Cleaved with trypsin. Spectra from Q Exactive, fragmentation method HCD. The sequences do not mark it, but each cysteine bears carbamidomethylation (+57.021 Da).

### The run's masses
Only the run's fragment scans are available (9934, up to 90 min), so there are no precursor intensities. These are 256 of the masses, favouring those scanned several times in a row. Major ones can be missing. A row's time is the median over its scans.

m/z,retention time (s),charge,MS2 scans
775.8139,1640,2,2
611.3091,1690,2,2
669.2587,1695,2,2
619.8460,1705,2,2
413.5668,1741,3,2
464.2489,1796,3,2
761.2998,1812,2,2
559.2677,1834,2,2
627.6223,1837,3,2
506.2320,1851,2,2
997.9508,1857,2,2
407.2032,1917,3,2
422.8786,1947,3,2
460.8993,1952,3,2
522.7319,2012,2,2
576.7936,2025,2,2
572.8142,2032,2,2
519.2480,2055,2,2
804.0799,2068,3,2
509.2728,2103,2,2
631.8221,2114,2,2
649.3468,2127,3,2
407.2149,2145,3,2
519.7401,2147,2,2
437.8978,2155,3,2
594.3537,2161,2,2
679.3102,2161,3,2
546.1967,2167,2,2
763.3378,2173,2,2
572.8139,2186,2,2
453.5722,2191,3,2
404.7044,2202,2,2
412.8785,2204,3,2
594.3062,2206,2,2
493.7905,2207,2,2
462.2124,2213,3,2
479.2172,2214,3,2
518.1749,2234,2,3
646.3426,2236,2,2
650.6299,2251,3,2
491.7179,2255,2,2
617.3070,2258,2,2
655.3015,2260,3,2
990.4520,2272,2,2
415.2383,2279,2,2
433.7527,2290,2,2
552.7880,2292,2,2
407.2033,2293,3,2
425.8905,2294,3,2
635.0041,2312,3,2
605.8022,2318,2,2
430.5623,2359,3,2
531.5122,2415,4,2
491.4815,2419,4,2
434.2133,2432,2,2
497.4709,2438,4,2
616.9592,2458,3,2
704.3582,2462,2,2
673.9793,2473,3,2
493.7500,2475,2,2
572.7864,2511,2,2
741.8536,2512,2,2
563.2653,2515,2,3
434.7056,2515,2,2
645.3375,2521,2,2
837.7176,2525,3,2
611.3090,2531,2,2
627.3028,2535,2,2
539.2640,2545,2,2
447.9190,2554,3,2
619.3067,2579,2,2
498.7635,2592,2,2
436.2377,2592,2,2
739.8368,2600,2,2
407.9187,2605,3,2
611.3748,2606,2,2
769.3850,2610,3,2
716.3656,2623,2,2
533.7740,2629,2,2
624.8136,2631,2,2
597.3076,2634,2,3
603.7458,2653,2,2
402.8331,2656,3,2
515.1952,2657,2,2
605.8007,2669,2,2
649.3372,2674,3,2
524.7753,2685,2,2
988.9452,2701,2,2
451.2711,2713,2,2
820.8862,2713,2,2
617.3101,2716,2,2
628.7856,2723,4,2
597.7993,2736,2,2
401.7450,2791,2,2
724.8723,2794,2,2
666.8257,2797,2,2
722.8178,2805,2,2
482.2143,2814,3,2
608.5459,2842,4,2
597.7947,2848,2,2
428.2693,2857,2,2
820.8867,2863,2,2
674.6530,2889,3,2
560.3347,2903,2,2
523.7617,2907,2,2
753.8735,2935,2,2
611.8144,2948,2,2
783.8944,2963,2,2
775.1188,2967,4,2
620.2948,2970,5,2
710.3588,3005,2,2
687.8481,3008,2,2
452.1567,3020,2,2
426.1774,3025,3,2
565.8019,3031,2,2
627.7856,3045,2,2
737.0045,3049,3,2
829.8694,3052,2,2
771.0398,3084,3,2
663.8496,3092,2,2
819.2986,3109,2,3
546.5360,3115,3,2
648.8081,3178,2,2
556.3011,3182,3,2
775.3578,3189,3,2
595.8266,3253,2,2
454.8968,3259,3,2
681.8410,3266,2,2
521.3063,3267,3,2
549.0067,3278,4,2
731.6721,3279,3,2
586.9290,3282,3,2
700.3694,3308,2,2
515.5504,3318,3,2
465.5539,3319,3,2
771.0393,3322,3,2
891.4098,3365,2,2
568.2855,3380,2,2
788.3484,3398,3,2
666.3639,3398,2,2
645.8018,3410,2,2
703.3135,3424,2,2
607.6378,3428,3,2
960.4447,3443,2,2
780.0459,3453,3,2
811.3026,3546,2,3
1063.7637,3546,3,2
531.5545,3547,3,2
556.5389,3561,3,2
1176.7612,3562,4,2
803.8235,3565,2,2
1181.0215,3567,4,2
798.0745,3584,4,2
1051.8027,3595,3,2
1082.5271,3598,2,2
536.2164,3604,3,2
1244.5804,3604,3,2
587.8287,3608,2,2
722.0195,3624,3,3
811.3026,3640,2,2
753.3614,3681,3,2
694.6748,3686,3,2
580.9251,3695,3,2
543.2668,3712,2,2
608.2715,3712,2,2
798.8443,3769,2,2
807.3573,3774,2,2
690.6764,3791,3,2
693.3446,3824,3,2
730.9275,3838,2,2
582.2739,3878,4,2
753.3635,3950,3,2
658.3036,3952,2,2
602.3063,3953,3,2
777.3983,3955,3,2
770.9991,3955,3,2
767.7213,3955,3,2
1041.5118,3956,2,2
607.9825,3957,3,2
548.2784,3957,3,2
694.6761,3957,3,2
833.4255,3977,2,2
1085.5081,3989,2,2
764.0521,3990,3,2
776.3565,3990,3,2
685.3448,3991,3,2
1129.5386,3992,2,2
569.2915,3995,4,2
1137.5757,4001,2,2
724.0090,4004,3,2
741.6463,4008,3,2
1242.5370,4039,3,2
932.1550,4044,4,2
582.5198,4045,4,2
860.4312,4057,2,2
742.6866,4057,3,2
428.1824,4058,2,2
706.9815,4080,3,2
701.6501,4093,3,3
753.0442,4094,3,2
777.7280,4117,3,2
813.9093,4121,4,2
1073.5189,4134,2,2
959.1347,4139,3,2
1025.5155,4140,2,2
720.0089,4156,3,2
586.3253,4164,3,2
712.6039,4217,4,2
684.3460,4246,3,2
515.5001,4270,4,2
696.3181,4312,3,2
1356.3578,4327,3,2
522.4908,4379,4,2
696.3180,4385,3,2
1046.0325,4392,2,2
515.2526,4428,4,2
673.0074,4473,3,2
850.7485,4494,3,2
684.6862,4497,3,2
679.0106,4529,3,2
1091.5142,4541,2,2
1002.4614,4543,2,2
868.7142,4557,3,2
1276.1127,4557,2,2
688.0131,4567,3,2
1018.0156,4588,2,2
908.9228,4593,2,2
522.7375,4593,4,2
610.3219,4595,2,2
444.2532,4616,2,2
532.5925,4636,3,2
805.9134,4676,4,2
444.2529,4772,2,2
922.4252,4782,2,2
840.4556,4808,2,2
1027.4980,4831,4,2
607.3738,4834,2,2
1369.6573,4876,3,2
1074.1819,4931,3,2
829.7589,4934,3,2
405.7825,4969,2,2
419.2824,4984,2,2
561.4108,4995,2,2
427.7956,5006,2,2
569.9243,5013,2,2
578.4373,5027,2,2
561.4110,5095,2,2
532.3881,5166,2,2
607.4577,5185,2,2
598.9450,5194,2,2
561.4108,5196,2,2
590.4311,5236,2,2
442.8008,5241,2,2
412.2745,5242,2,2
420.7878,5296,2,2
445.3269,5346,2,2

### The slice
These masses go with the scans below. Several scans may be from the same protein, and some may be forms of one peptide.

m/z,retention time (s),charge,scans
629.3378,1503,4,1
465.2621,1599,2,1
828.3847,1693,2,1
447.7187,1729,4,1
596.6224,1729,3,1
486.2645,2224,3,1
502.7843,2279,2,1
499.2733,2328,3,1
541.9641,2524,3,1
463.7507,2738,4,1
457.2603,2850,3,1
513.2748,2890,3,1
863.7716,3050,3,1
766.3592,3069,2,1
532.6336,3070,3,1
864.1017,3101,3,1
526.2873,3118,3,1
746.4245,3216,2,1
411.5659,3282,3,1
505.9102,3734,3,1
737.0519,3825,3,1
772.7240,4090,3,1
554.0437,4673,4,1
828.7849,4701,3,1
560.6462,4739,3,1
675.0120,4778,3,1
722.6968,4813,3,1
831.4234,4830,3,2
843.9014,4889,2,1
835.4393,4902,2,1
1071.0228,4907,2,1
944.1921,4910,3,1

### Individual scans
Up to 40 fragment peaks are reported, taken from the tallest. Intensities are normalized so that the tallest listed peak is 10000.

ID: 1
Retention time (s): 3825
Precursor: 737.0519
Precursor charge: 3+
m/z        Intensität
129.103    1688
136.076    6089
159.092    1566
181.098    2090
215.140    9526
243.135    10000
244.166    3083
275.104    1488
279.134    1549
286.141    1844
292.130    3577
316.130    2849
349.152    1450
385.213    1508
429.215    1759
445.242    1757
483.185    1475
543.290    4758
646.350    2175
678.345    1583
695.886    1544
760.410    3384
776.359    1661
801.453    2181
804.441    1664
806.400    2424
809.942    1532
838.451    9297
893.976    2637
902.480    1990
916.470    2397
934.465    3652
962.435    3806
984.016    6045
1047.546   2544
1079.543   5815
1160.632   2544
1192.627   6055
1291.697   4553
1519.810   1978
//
Peak identities:
243.135	b2
215.140	a2
838.451	y15++
136.076	immonium Y
1192.627	y10
984.016	y17++
1079.543	y9
1291.697	y11
292.130	internal YQ
760.410	y13++
244.166	y2
893.976	y16-NH3++
916.470	y8
801.453	y7
646.350	y11++
902.480	y16++
1519.810	y13
286.141	internal GVE
445.242	y4
129.103	y1-H2O
279.134	y5-NH3++
695.886	y12++
809.942	y14++
385.213	internal GVEV
349.152	internal YQG
Leading candidate: IEYQGVEVVLYDKVESNPK
Match probability: 0.99
Lower-ranked matches: none found

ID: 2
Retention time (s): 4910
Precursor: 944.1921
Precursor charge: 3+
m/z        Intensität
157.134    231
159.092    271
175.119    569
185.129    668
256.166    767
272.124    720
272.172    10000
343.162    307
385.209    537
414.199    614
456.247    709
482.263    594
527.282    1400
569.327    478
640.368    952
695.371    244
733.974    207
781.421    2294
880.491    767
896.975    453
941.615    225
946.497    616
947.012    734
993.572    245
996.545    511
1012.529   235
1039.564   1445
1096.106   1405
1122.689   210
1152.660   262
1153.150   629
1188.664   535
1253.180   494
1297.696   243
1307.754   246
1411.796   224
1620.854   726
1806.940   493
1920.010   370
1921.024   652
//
Peak identities:
272.172	y2
781.421	y7
1039.564	y20++
1096.106	y21++
527.282	b6
640.368	b7
256.166	b3
880.491	y8
272.124	internal AAE
456.247	b5
185.129	b2
175.119	y1
385.209	internal AEAI
896.975	y17++
343.162	internal AAAE
993.572	y9
157.134	a2
Leading candidate: LAAAEAILSVVGDELAADKIVPSPLDPR
Match probability: 0.98
Lower-ranked matches: none found

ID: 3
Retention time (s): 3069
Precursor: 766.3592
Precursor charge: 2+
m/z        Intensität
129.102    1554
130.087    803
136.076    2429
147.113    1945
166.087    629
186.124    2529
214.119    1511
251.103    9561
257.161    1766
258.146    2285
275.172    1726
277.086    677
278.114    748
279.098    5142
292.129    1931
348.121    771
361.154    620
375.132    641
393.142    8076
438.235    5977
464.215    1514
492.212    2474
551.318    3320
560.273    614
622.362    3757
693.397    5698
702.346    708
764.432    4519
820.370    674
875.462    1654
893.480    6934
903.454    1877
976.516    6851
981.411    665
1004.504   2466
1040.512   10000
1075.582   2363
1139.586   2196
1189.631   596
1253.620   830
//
Peak identities:
1040.512	y9
251.103	a2
393.142	b3
893.480	y8
976.516	y9-CH4SO
438.235	y3
693.397	y6
279.098	b2
764.432	y7
622.362	y5
551.318	y4
186.124	internal NV-CO
492.212	b4
136.076	immonium Y
1075.582	y10-CH4SO
258.146	y2-NH3
1139.586	y10
147.113	y1
292.129	internal YQ
257.161	y2-H2O
275.172	y2
875.462	y8-H2O
129.102	y1-H2O
464.215	a4
214.119	internal NV
1253.620	y11
130.087	y1-NH3
348.121	internal M[+15.9949]EA
278.114	internal YN
277.086	internal M[+15.9949]E
981.411	b9
375.132	b3-H2O
361.154	internal NVM[+15.9949]
1189.631	y11-CH4SO
Leading candidate: DYNVM[+15.9949]EAAALYQK
Match probability: 0.99
Lower-ranked matches: none found

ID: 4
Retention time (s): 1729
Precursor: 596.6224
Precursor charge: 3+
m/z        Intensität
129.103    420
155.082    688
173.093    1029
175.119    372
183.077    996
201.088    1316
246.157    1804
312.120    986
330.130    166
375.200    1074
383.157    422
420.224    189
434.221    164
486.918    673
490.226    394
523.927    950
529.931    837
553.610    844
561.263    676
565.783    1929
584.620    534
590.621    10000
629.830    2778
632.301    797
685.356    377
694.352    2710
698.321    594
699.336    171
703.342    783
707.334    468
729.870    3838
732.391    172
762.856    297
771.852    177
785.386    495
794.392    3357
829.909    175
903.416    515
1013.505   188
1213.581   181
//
Peak identities:
590.621	precursor-H2O+++
729.870	y14++
794.392	y15++
629.830	y12++
694.352	y13++
565.783	y11++
246.157	y2
201.088	b2
375.200	y3
173.093	a2
183.077	b2-H2O
312.120	b3-H2O
553.610	y16+++
529.931	y15+++
632.301	y6
703.342	y7
561.263	y5
486.918	y14+++
903.416	y9
785.386	y15-H2O++
707.334	b14++
383.157	b4-H2O
490.226	y4
175.119	y1
762.856	b15-H2O++
771.852	b15++
829.909	y16++
330.130	b3
434.221	b8-H2O++
Leading candidate: EAEAEKARAEAAADEAR
Match probability: 0.99
Lower-ranked matches: none found

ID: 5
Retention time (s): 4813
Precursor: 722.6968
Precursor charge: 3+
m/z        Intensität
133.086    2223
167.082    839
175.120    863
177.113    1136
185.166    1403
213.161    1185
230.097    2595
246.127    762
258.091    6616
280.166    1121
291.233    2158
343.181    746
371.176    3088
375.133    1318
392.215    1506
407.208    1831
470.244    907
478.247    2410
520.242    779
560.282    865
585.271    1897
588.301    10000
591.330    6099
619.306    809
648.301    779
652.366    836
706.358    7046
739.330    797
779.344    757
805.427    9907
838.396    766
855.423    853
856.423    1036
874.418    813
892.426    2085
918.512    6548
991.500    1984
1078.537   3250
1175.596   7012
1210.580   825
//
Peak identities:
588.301	y10++
805.427	y7
706.358	y6
1175.596	y10
258.091	internal PC
918.512	y8
591.330	y5
1078.537	y9
371.176	internal PCI
230.097	internal PC-CO
478.247	y4
892.426	b8
991.500	b9
585.271	internal PCIVD
407.208	y3
185.166	a2
375.133	internal MQD
213.161	b2
470.244	internal VPCI
175.120	y1
874.418	b8-H2O
Leading candidate: VIMQDFTGVPCIVDLATMR
Match probability: 0.99
Lower-ranked matches: none found

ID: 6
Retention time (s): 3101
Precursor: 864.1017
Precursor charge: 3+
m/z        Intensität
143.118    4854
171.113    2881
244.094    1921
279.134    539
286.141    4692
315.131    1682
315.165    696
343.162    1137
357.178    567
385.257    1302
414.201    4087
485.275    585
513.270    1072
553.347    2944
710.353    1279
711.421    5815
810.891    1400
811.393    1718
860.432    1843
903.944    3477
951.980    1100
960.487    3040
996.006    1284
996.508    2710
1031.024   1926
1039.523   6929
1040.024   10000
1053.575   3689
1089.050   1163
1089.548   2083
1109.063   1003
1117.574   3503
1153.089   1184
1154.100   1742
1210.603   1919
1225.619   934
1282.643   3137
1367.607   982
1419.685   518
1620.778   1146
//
Peak identities:
1040.024	y21++ isotope
1039.523	y21++
711.421	y7
143.118	a2
286.141	b3
414.201	b5
1053.575	y10
1117.574	y23++
903.944	y18++
1282.643	y13
960.487	y19++
553.347	y5
171.113	b2
996.508	y20++ isotope
1089.548	y22++ isotope
244.094	internal DAG
1210.603	y25++
860.432	y17++
811.393	y16++ isotope
810.891	y16++
385.257	y3
996.006	y20++
710.353	y14++
1153.089	y24++
1089.050	y22++
1620.778	y16
343.162	internal N[+0.9840]NL
951.980	y19-NH3++
513.270	b6
1109.063	y23-NH3++
1225.619	y12
315.165	internal AGVS
485.275	a6
357.178	b4
Leading candidate: AVDAGVSAISVSNHGGN[+0.9840]NLDGTPAPIR
Match probability: 0.95
Lower-ranked matches: none found

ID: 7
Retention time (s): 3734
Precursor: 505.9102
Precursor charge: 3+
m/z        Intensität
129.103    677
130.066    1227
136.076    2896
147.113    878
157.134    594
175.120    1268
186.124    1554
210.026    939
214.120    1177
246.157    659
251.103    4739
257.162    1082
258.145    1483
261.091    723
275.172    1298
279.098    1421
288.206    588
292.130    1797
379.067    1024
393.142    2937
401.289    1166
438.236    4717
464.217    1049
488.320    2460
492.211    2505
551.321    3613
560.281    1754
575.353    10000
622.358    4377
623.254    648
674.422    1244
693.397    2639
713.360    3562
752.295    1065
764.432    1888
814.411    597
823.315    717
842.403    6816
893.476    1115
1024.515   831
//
Compared with scan 3, this peptide measures about 16.00 Da lighter. Shared peaks include scan 3's y1, y2, y3, y4, y5, y6, y7 and y8. Shifted by that mass: scan 3's y9 to 1024.515.
Peak identities:
251.103	a2
438.236	y3
622.358	y5
551.321	y4
393.142	b3
136.076	immonium Y
693.397	y6
492.211	b4
764.432	y7
292.130	internal YQ
186.124	internal NV-CO
258.145	y2-NH3
279.098	b2
275.172	y2
214.120	internal NV
893.476	y8
257.162	y2-H2O
752.295	b6
464.217	a4
147.113	y1
1024.515	y9
261.091	b2-H2O
129.103	y1-H2O
623.254	b5
Leading candidate: DYNVMEAAALYQK
Match probability: 0.99
Lower-ranked matches: none found
Probable second peptide in the scan: NLRDVDEVSSLLR, charge 3, m/z 505.94; its peaks: y1 175.120, y2 288.206, y3 401.289, y4 488.320, y5 575.353, y6 674.422, b6 713.360, b7 842.403

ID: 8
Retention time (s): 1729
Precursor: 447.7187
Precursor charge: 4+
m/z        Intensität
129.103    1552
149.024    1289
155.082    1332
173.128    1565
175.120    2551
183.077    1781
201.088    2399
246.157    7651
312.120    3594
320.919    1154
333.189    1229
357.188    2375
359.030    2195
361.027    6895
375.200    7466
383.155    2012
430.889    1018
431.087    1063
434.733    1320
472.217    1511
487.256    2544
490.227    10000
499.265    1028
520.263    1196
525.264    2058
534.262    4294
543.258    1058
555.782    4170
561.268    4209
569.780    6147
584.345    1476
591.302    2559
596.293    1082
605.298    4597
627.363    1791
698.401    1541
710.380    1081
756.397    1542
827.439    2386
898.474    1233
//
Same neutral mass as scan 4, in a different charge state and at about the same time. The peaks in common include that scan's b2, y1, y2, y3, y4 and y5.
Peak identities:
490.227	y4
246.157	y2
375.200	y3
569.780	b11-H2O++
605.298	b12-H2O++
534.262	b10-H2O++
561.268	y5
312.120	b3-H2O
175.120	y1
201.088	b2
357.188	y3-H2O
383.155	b4-H2O
183.077	b2-H2O
472.217	y4-H2O
Leading candidate: EAEAEKARAEAAADEAR
Match probability: 0.90
Lower-ranked matches: none found

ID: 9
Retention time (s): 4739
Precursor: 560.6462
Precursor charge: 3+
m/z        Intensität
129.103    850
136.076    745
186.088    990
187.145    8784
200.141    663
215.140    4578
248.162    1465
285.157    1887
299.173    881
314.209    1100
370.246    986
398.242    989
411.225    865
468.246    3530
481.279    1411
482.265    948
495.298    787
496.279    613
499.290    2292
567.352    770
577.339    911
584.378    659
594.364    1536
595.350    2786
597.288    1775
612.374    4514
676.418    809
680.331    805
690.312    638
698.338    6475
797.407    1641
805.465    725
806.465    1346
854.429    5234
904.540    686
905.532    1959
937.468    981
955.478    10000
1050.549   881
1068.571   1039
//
Peak identities:
955.478	y9
187.145	a2
698.338	y6
854.429	y8
215.140	b2
612.374	b6
468.246	y4
595.350	b6-NH3
499.290	b5
285.157	internal VAN
597.288	y5
797.407	y7
594.364	b6-H2O
248.162	y2
481.279	b5-H2O
314.209	b3
1068.571	y10
186.088	internal AN
398.242	internal LVAN
937.468	y9-H2O
482.265	b5-NH3
299.173	internal ANI
1050.549	y10-H2O
411.225	y3
129.103	y1-H2O
680.331	y6-H2O
136.076	immonium Y
584.378	a6
Leading candidate: TLVANIITGVTEGYTK
Match probability: 0.99
Lower-ranked matches: none found

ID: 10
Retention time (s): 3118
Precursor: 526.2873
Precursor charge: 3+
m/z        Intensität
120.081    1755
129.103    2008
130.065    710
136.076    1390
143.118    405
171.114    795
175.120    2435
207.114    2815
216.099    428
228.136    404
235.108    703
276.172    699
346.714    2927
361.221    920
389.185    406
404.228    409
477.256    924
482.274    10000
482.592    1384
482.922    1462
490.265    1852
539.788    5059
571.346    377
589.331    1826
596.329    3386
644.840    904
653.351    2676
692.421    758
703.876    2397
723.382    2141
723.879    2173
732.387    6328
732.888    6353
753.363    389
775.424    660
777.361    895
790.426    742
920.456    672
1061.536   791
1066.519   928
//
Peak identities:
482.274	y8++
732.888	y13++ isotope
732.387	y13++
539.788	y9++
596.329	y10++
346.714	y5++
653.351	y11++
175.120	y1
703.876	y12++
723.879	y13-NH3++
723.382	y13-H2O++
136.076	immonium Y
477.256	y3-NH3
644.840	y11-NH3++
171.114	b2
1061.536	y9-NH3
692.421	y5
790.426	y6-NH3
216.099	internal TN
404.228	y6++
143.118	a2
228.136	internal NL
Leading candidate: LGTNLDGVDVVYRR
Match probability: 0.99
Lower-ranked matches: none found

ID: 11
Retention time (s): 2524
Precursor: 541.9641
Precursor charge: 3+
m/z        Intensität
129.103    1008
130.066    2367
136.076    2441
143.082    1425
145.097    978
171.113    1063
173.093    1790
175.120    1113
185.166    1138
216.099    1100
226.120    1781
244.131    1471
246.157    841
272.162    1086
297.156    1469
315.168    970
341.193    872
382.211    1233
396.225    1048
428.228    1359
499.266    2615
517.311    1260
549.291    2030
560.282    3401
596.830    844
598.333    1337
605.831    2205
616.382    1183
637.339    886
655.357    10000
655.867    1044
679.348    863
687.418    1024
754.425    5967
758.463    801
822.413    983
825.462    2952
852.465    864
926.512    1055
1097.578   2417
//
Peak identities:
655.357	y7
754.425	y8
825.462	y9
499.266	y5
1097.578	y12
605.831	y13++
549.291	y12++
173.093	internal AT
226.120	b3-H2O
244.131	b3
297.156	b4-H2O
143.082	b2
428.228	y4
598.333	y6
216.099	internal NT
272.162	internal TAV
171.113	internal AV
926.512	y10
396.225	b5-H2O
129.103	y1-H2O
145.097	internal AT-CO
315.168	b4
637.339	y7-H2O
341.193	y3
852.465	b10-H2O
596.830	y13-H2O++
Leading candidate: AATAVLGNTAVGVASHGK
Match probability: 0.99
Lower-ranked matches: none found

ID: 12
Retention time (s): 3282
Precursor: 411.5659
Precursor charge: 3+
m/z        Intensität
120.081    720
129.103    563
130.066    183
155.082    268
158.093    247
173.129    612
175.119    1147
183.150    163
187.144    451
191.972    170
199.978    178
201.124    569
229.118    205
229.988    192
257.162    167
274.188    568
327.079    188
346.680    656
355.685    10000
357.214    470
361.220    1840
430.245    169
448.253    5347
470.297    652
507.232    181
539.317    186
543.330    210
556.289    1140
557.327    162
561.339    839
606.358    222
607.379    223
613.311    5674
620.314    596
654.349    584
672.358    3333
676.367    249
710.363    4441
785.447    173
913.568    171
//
Peak identities:
448.253	y4
672.358	b6
361.220	y3
175.119	y1
561.339	y5
470.297	b4
654.349	b6-H2O
274.188	y2
357.214	b3
676.367	y6
158.093	y1-NH3
543.330	y5-H2O
539.317	b5-H2O
785.447	b7
430.245	y4-H2O
257.162	y2-NH3
557.327	b5
Leading candidate: KLDLSDLSSVR
Match probability: 0.99
Lower-ranked matches: none found

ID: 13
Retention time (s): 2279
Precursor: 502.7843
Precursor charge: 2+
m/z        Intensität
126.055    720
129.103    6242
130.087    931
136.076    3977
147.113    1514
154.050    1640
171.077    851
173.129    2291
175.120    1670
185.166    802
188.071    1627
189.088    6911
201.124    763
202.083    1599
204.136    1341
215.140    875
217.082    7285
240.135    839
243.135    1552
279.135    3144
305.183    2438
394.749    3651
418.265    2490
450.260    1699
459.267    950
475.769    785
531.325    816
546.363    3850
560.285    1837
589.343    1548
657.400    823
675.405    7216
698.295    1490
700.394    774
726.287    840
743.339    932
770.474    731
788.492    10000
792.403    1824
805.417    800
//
Peak identities:
788.492	y7
217.082	b2
675.405	y6
189.088	a2
129.103	y1-H2O
546.363	y5
394.749	y7++
418.265	y4
305.183	y3
243.135	internal EL
147.113	y1
204.136	y2
459.267	y8++
130.087	y1-NH3
215.140	internal LT
657.400	y6-H2O
700.394	b6
201.124	y4-NH3++
770.474	y7-H2O
Leading candidate: SELEKLTGK
Match probability: 0.99
Lower-ranked matches: none found

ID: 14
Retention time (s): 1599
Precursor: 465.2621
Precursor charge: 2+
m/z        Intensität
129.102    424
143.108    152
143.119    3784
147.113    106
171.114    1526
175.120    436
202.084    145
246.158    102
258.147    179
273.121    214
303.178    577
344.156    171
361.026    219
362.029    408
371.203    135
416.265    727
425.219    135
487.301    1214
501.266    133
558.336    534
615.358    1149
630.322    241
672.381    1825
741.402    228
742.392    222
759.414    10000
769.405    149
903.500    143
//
Peak identities:
759.414	y9
143.119	a2
672.381	y8
171.114	b2
487.301	y5
615.358	y7
416.265	y4
303.178	y3
558.336	y6
175.120	y1
741.402	y9-H2O
742.392	y9-NH3
273.121	internal SGGA
258.147	b3
202.084	internal SGG
371.203	y9-H2O++
425.219	b6-H2O
246.158	y2
Leading candidate: AVSGGAALGAR
Match probability: 0.99
Lower-ranked matches: none found

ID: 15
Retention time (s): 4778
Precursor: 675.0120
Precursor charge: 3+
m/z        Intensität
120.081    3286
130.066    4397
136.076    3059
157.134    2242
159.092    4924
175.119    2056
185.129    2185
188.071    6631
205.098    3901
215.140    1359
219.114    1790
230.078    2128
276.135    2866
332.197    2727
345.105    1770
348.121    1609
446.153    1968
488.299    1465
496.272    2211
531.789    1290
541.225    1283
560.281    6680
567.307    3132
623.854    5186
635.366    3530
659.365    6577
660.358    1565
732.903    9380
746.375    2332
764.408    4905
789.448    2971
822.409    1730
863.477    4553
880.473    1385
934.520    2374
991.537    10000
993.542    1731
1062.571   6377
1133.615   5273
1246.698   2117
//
Peak identities:
991.537	y9
732.903	y14++
659.365	y13++
1062.571	y10
1133.615	y11
623.854	y12++
764.408	y6
863.477	y7
205.098	internal FG
635.366	y5
120.081	immonium F
567.307	y11++
789.448	y15++
332.197	internal LFA
934.520	y8
157.134	internal AL-CO
496.272	y9++
185.129	internal AL
230.078	b3
1246.698	y12
175.119	y1
446.153	b5
219.114	internal FA
345.105	b4
488.299	y4
215.140	internal TL
531.789	y10++
541.225	b6-H2O
Leading candidate: GGDDTLFALAAGAVEFGQKR
Match probability: 0.99
Lower-ranked matches: none found

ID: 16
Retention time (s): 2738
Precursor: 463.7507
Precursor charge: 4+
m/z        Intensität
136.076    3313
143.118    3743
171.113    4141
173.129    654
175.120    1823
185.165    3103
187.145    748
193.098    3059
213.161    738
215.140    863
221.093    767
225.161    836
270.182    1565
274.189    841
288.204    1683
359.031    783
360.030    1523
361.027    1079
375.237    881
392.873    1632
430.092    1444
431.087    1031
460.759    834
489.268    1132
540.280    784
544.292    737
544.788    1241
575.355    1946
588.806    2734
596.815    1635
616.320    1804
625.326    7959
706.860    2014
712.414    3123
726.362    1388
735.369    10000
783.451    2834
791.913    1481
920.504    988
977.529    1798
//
Peak identities:
735.369	y14++
625.326	y12++
171.113	b2
143.118	a2
136.076	immonium Y
712.414	y6
185.165	internal VI-CO
193.098	internal GY-CO
783.451	y7
706.860	y13++
575.355	y5
175.120	y1
616.320	y12-H2O++
977.529	y9
288.204	y2
596.815	y11++
270.182	b3
791.913	y15++
726.362	y14-H2O++
544.788	y10-NH3++
489.268	y9++
920.504	y8
375.237	y3
460.759	y8++
221.093	internal GY
213.161	internal VI
544.292	y10-H2O++
Leading candidate: VAVIGYGSQGHAHSLSLR
Match probability: 0.99
Lower-ranked matches: none found

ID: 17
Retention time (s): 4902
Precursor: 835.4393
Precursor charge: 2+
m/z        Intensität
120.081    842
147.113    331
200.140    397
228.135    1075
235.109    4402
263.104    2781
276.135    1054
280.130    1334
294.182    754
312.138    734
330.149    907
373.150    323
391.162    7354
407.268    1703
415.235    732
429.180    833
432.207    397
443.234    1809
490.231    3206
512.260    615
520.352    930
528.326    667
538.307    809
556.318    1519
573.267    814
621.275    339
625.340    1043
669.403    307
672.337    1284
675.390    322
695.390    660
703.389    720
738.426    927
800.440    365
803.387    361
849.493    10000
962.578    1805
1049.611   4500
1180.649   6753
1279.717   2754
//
Peak identities:
849.493	y7
391.162	b3
1180.649	y10
1049.611	y9
235.109	a2
490.231	b4
263.104	b2
1279.717	y11
443.234	internal IPTM
962.578	y8
407.268	y3
556.318	internal PTMIL
228.135	internal QV
276.135	internal FQ
520.352	y4
330.149	internal PTM
120.081	immonium F
294.182	y2
312.138	internal PTM-H2O
703.389	internal PTMILF
695.390	y12-H2O++
200.140	internal QV-CO
621.275	b5
147.113	y1
373.150	b3-H2O
Leading candidate: DFQVMSIPTMILFK
Match probability: 0.99
Lower-ranked matches: none found

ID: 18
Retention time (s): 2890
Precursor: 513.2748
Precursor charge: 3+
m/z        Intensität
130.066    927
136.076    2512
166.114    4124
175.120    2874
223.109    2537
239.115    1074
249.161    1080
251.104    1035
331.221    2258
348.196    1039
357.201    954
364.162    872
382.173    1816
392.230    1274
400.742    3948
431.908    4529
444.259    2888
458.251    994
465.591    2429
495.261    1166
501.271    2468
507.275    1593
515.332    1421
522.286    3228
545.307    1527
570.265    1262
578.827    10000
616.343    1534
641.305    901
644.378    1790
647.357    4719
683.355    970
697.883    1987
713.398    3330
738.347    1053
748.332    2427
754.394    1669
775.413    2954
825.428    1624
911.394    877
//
Peak identities:
578.827	y9++
647.357	y10++
431.908	y10+++
166.114	y2++
400.742	y6++
522.286	y8++
175.120	y1
465.591	y11+++
331.221	y2
697.883	y11++
382.173	b3
507.275	precursor-H2O+++
392.230	y6-NH3++
495.261	b4
239.115	internal TH
738.347	b6
458.251	y7++
364.162	b3-H2O
Leading candidate: [+42.0106]-TTHIQDQILDRR
Match probability: 0.99
Lower-ranked matches: none found

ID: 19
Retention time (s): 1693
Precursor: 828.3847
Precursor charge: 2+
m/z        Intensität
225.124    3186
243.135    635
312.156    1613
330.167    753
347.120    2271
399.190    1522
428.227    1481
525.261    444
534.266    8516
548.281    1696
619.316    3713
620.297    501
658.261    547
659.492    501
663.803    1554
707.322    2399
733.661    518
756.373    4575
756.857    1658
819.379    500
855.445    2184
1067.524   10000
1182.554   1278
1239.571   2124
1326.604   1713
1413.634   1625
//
Peak identities:
1067.524	y10
534.266	y10++
756.373	y7
619.316	y6
225.124	b2-H2O
707.322	y14++
347.120	internal SSGD
855.445	y8
1239.571	y12
1326.604	y13
548.281	y5
756.857	y15++
1413.634	y14
312.156	b3-H2O
663.803	y13++
399.190	b4-H2O
428.227	y8++
1182.554	y11
330.167	b3
243.135	b2
620.297	y12++
819.379	precursor-H2O++
525.261	y10-H2O++
Leading candidate: [+42.0106]-TVSSGDPDVHATNSAR
Match probability: 0.99
Lower-ranked matches: none found

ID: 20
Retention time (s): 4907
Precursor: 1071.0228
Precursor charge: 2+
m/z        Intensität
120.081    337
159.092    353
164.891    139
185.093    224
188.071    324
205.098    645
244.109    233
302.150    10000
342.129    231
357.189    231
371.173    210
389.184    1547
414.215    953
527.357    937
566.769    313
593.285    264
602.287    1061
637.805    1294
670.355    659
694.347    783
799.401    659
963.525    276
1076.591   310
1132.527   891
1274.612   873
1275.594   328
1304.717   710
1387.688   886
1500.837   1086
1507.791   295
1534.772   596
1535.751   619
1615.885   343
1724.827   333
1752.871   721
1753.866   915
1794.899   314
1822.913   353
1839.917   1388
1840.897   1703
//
Peak identities:
302.150	y2
389.184	y3
1839.917	b17
637.805	b12++
602.287	b11++
1753.866	b16 isotope
1132.527	b10
1387.688	b13
1274.612	b12
694.347	b13++
1752.871	b16
670.355	b6
799.401	b7
205.098	y1
1534.772	b14
159.092	immonium W
120.081	immonium F
566.769	b10++
593.285	b11-H2O++
342.129	internal PDE
185.093	internal SP
371.173	y3-H2O
Leading candidate: RVTTPDEFADAALFFASPW
Match probability: 0.99
Lower-ranked matches: none found

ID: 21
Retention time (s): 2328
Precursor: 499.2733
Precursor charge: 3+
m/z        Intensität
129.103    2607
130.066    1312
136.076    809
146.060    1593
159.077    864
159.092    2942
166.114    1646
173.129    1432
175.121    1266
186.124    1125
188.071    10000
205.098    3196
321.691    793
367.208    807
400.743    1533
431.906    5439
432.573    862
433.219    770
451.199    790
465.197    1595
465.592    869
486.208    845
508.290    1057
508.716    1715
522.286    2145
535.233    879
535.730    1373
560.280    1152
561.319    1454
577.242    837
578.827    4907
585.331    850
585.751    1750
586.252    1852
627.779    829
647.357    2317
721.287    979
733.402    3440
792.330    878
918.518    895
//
Against scan 18, the neutral mass is about 42.00 Da lighter. The peaks in common include scan 18's y1, y2++, y6++, y8++, y9++, y10++, y10+++ and y11+++.
Peak identities:
431.906	y10+++
578.827	y9++
647.357	y10++
522.286	y8++
166.114	y2++
400.743	y6++
175.121	y1
465.592	y11+++
Leading candidate: TTHIQDQILDRR
Match probability: 0.90
Lower-ranked matches: none found

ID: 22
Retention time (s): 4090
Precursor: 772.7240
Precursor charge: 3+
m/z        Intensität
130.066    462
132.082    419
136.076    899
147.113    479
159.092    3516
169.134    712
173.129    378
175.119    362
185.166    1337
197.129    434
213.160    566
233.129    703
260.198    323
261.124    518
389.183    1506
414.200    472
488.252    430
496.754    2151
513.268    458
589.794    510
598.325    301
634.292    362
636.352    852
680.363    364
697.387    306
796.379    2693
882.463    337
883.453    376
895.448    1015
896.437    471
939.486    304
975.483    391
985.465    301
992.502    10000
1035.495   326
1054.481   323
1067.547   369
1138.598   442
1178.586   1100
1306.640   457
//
Peak identities:
992.502	y8
159.092	immonium W
796.379	y6
496.754	y8++
185.166	internal VL-CO
1178.586	y9
895.448	y7
136.076	immonium Y
636.352	y5
169.134	internal PV-CO
213.160	internal VL
589.794	y9++
414.200	b4
513.268	b5
1306.640	y11
1138.598	b13
197.129	internal PV
975.483	y8-NH3
1067.547	b12
680.363	b7-NH3
175.119	y1
882.463	b9
697.387	b7
939.486	b10
Leading candidate: VAENVLAGQGAGAWPVCGQYLR
Match probability: 0.99
Lower-ranked matches: none found

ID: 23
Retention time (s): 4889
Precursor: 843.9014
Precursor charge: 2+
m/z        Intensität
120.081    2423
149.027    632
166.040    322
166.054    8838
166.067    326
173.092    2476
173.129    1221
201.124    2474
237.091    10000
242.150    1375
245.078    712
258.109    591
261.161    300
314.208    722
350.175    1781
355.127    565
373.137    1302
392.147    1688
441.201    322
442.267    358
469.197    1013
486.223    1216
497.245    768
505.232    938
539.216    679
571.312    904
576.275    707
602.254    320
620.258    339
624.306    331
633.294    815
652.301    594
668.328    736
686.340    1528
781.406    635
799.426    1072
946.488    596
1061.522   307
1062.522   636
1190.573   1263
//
Peak identities:
237.091	y2
166.054	y1
173.092	y2-CH4SO
201.124	b2
120.081	immonium F
350.175	y3
392.147	internal FDE
686.340	b6
242.150	internal IQ
373.137	internal QED
1190.573	b10
173.129	a2
486.223	internal IQED
799.426	b7
505.232	internal EDIF
571.312	b5
497.245	y4
668.328	b6-H2O
314.208	b3
245.078	internal ED
539.216	internal FDEF
781.406	b7-H2O
946.488	b8
258.109	internal QE
355.127	internal QED-H2O
442.267	b4
1061.522	b9
261.161	internal IF
Leading candidate: SLIQEDIFDEFLAM[+15.9949]
Match probability: 0.99
Lower-ranked matches: none found

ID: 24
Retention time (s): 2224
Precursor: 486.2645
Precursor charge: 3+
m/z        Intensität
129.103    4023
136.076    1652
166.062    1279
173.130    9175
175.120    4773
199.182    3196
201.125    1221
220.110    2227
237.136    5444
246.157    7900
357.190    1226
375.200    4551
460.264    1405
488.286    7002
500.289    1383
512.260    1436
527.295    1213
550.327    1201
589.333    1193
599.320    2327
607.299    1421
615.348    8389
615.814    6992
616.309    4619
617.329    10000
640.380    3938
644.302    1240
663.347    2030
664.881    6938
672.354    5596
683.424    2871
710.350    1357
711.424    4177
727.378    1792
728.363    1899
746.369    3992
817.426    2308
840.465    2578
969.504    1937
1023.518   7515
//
Peak identities:
617.329	y5
246.157	y2
488.286	y4
615.814	y10++
672.354	y11++
175.120	y1
375.200	y3
711.424	b6
746.369	y6
640.380	b5
199.182	a2
683.424	a6
840.465	b7
599.320	y5-H2O
663.347	y11-H2O++
969.504	b8
728.363	y6-H2O
607.299	y10-NH3++
357.190	y3-H2O
527.295	internal IREQ
Leading candidate: IIREQAEELEAR
Match probability: 0.99
Lower-ranked matches: none found

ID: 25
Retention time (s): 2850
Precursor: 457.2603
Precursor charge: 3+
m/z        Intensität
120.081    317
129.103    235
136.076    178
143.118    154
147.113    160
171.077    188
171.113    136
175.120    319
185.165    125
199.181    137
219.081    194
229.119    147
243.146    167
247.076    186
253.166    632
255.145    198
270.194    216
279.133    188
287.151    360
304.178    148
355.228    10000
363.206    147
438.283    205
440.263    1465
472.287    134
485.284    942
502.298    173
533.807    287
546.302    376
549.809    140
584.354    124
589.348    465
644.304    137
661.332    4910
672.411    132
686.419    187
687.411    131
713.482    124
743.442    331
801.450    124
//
Peak identities:
355.228	y6++
661.332	b5
440.263	y4
546.302	b4
287.151	b2-NH3
175.120	y1
120.081	immonium F
533.807	y9++
270.194	internal RL
438.283	internal IRPA
255.145	y2-NH3
304.178	b2
229.119	internal DI
549.809	b9++
644.304	b5-NH3
Leading candidate: FRLEDIRPAPR
Match probability: 0.99
Lower-ranked matches: none found

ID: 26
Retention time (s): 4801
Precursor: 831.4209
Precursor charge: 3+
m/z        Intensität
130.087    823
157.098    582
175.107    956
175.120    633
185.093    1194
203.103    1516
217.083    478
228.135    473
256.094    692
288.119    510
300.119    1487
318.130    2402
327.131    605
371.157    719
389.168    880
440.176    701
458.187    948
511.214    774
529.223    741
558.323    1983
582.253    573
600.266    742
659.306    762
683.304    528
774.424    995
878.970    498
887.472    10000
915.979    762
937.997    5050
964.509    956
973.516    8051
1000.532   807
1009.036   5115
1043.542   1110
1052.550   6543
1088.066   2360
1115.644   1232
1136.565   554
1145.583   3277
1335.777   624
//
Peak identities:
887.472	y16++
973.516	y18++
1052.550	y20++
1009.036	y19++
937.997	y17++
1145.583	y22++
318.130	b3
1088.066	y21++
558.323	y10++
203.103	b2
300.119	b3-H2O
1115.644	y10
185.093	b2-H2O
1043.542	y20-H2O++
774.424	y14++
175.107	a2
964.509	y18-H2O++
458.187	b5-H2O
389.168	b4
659.306	internal PEAVFD
600.266	b7-H2O
529.223	b6-H2O
371.157	b4-H2O
175.120	y1
288.119	internal TDA
217.083	internal TD
Leading candidate: TTDASAATPEAVFDMIAASTPLRR
Match probability: 0.90
Lower-ranked matches: none found

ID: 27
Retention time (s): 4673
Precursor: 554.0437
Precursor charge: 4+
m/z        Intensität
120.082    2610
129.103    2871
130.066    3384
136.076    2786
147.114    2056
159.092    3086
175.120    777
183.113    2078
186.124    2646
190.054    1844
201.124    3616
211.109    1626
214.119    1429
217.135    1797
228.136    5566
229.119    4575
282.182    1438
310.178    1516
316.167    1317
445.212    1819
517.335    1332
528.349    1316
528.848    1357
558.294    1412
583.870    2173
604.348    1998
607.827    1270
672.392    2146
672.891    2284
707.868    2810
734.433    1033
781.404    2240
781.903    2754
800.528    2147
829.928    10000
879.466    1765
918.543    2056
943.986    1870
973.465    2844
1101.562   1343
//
Peak identities:
829.928	y14++
228.136	b2
229.119	internal VE
201.124	internal VE-CO
129.103	y1-H2O
973.465	y8
707.868	y12++
136.076	immonium Y
781.903	y13++ isotope
186.124	internal NV-CO
120.082	immonium F
781.404	y13++
147.114	y1
943.986	y16++
445.212	internal PFAE
879.466	y15++
211.109	b2-NH3
310.178	y2
214.119	internal NV
558.294	internal PFAEL
1101.562	y9
316.167	internal PFA
607.827	y10++
Leading candidate: INVEVPFAELKSDFDKAYK
Match probability: 0.99
Lower-ranked matches: none found

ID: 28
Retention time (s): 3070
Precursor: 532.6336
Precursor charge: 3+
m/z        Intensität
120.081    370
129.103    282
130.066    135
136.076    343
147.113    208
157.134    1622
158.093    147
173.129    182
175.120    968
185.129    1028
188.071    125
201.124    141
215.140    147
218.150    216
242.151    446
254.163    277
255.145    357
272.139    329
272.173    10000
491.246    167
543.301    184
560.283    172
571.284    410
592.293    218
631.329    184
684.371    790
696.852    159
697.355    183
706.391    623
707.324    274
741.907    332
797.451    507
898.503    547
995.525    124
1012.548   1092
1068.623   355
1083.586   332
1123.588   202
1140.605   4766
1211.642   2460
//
Peak identities:
272.173	y2
157.134	a2
185.129	b2
175.120	y1
706.391	y13++
242.151	b3
255.145	y2-NH3
1068.623	y9
741.907	y14++
254.163	y2-H2O
543.301	y4
158.093	y1-NH3
215.140	internal TI
Leading candidate: LAGANTIIAIDRDPR
Match probability: 0.99
Lower-ranked matches: none found

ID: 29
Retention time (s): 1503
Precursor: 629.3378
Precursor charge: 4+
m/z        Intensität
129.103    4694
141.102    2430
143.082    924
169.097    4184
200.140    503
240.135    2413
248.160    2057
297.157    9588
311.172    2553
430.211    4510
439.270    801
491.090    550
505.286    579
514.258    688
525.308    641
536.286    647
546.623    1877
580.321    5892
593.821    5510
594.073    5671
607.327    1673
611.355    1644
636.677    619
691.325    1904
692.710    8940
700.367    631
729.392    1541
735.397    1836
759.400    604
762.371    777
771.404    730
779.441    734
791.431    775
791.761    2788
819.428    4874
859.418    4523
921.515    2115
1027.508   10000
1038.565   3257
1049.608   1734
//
Peak identities:
1027.508	y11
297.157	internal PAQ
692.710	y23+++
594.073	y26++++ isotope
593.821	y26++++
819.428	y18++
129.103	y1-H2O
859.418	y9
430.211	y9++
169.097	internal AP
1038.565	y23++
311.172	b4
141.102	internal AP-CO
240.135	b3
248.160	y2
691.325	y7
546.623	y18+++
735.397	y16++
607.327	b7
143.082	b2
439.270	internal PAAAK
762.371	y8
791.431	y26+++
514.258	y11++
536.286	b6
636.677	y21+++
200.140	internal AK
Leading candidate: AAPAQPAAAKPAAATAKPAPAGGAEETK
Match probability: 0.90
Lower-ranked matches: none found

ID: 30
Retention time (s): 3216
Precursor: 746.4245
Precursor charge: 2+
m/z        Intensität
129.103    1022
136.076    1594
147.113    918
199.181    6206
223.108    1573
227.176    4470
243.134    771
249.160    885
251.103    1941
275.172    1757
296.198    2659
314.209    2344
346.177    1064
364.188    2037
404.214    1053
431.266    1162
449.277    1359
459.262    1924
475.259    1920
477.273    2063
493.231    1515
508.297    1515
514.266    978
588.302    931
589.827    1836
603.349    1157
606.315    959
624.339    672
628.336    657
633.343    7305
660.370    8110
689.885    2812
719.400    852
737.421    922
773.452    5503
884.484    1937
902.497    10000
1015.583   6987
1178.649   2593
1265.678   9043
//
Peak identities:
902.497	y9
1265.678	y12
660.370	y7
633.343	y12++
1015.583	y10
199.181	a2
773.452	y8
227.176	b2
689.885	y13++
296.198	b3-H2O
1178.649	y11
314.209	b3
477.273	b4
364.188	internal LSY
251.103	internal SY
884.484	y9-H2O
459.262	b4-H2O
589.827	y11++
275.172	y3
136.076	immonium Y
223.108	internal SY-CO
493.231	internal SYIE
508.297	y10++
449.277	a4
603.349	y6
346.177	internal LSY-H2O
404.214	y4
129.103	y1-H2O
737.421	precursor-H2O++
147.113	y1
719.400	b6
243.134	internal IE
624.339	y12-H2O++
Leading candidate: ILSYIEIGKAEGAK
Match probability: 0.99
Lower-ranked matches: none found

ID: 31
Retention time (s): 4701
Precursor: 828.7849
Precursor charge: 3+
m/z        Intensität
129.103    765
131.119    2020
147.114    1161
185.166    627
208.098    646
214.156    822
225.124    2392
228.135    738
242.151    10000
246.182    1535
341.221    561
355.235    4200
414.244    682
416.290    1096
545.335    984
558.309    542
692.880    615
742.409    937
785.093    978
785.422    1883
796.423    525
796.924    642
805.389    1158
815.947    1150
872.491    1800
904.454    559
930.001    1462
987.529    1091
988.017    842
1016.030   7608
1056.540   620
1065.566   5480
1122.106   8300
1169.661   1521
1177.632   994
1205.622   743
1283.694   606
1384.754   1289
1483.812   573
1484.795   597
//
Peak identities:
242.151	b2
1122.106	y20++
1016.030	y18++
1065.566	y19++
355.235	b3
225.124	b2-NH3
872.491	y15++
246.182	y2
1169.661	y10
930.001	y16++
1384.754	y12
147.114	y1
815.947	y14++
416.290	y4
987.529	y17++
1177.632	y21-NH3++
545.335	y5
742.409	y13++
214.156	a2
129.103	y1-H2O
692.880	y12++
1283.694	y11
1483.812	y13
341.221	internal QLV
Leading candidate: IQLVGDDLFVTNPERLEEGIVK
Match probability: 0.99
Lower-ranked matches: none found

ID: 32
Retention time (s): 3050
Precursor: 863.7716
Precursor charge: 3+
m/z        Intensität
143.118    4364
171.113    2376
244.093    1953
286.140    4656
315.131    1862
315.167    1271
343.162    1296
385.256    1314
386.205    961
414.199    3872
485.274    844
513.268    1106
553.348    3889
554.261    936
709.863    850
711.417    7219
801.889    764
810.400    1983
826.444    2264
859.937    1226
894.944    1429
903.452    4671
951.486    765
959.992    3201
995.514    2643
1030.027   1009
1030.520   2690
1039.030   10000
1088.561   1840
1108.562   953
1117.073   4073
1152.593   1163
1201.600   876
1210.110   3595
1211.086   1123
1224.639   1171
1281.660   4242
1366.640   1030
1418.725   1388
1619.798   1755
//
Compared with scan 6, the neutral mass is about 0.99 Da lighter. Shared peaks include that scan's b2, b3, b5, b6, y3, y5 and y7. Shifted by that mass, divided by the ion's charge: that scan's y12 to 1224.639, y13 to 1281.660, y14++ to 709.863, y16 to 1619.798, y16++ to 810.400.
Peak identities:
1039.030	y21++
711.417	y7
903.452	y18++
286.140	b3
143.118	a2
1281.660	y13
1117.073	y23++
553.348	y5
414.199	b5
1210.110	y25++
959.992	y19++
1030.520	y21-NH3++
995.514	y20++
171.113	b2
826.444	y8
810.400	y16++
244.093	internal DAG
1088.561	y22++
1619.798	y16
894.944	y18-NH3++
1418.725	y14
385.256	y3
343.162	internal NLD
315.167	internal AGVS
859.937	y17++
1224.639	y12
1152.593	y24++
513.268	b6
1030.027	y21-H2O++
386.205	a5
1108.562	y23-NH3++
1201.600	y25-NH3++
709.863	y14++
485.274	a6
951.486	y19-NH3++
801.889	y16-NH3++
Leading candidate: AVDAGVSAISVSNHGGNNLDGTPAPIR
Match probability: 0.99
Lower-ranked matches: none found

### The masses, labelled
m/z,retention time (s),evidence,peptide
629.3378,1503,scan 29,AAPAQPAAAKPAAATAKPAPAGGAEETK
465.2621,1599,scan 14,AVSGGAALGAR
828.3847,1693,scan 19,[+42.0106]-TVSSGDPDVHATNSAR
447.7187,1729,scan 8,EAEAEKARAEAAADEAR
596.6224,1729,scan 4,EAEAEKARAEAAADEAR
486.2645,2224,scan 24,IIREQAEELEAR
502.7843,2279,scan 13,SELEKLTGK
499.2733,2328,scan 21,TTHIQDQILDRR
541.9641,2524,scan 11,AATAVLGNTAVGVASHGK
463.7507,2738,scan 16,VAVIGYGSQGHAHSLSLR
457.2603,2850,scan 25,FRLEDIRPAPR
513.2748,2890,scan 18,[+42.0106]-TTHIQDQILDRR
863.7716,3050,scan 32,AVDAGVSAISVSNHGGNNLDGTPAPIR
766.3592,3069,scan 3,DYNVM[+15.9949]EAAALYQK
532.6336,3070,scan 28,LAGANTIIAIDRDPR
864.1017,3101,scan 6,AVDAGVSAISVSNHGGN[+0.9840]NLDGTPAPIR
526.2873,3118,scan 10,LGTNLDGVDVVYRR
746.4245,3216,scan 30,ILSYIEIGKAEGAK
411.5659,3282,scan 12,KLDLSDLSSVR
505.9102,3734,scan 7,DYNVMEAAALYQK
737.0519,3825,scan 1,IEYQGVEVVLYDKVESNPK
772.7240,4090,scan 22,VAENVLAGQGAGAWPVCGQYLR
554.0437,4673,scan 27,INVEVPFAELKSDFDKAYK
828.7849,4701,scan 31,IQLVGDDLFVTNPERLEEGIVK
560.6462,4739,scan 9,TLVANIITGVTEGYTK
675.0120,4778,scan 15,GGDDTLFALAAGAVEFGQKR
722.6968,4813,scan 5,VIMQDFTGVPCIVDLATMR
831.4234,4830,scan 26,TTDASAATPEAVFDMIAASTPLRR
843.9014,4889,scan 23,SLIQEDIFDEFLAM[+15.9949]
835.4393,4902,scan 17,DFQVMSIPTMILFK
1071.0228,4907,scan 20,RVTTPDEFADAALFFASPW
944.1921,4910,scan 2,LAAAEAILSVVGDELAADKIVPSPLDPR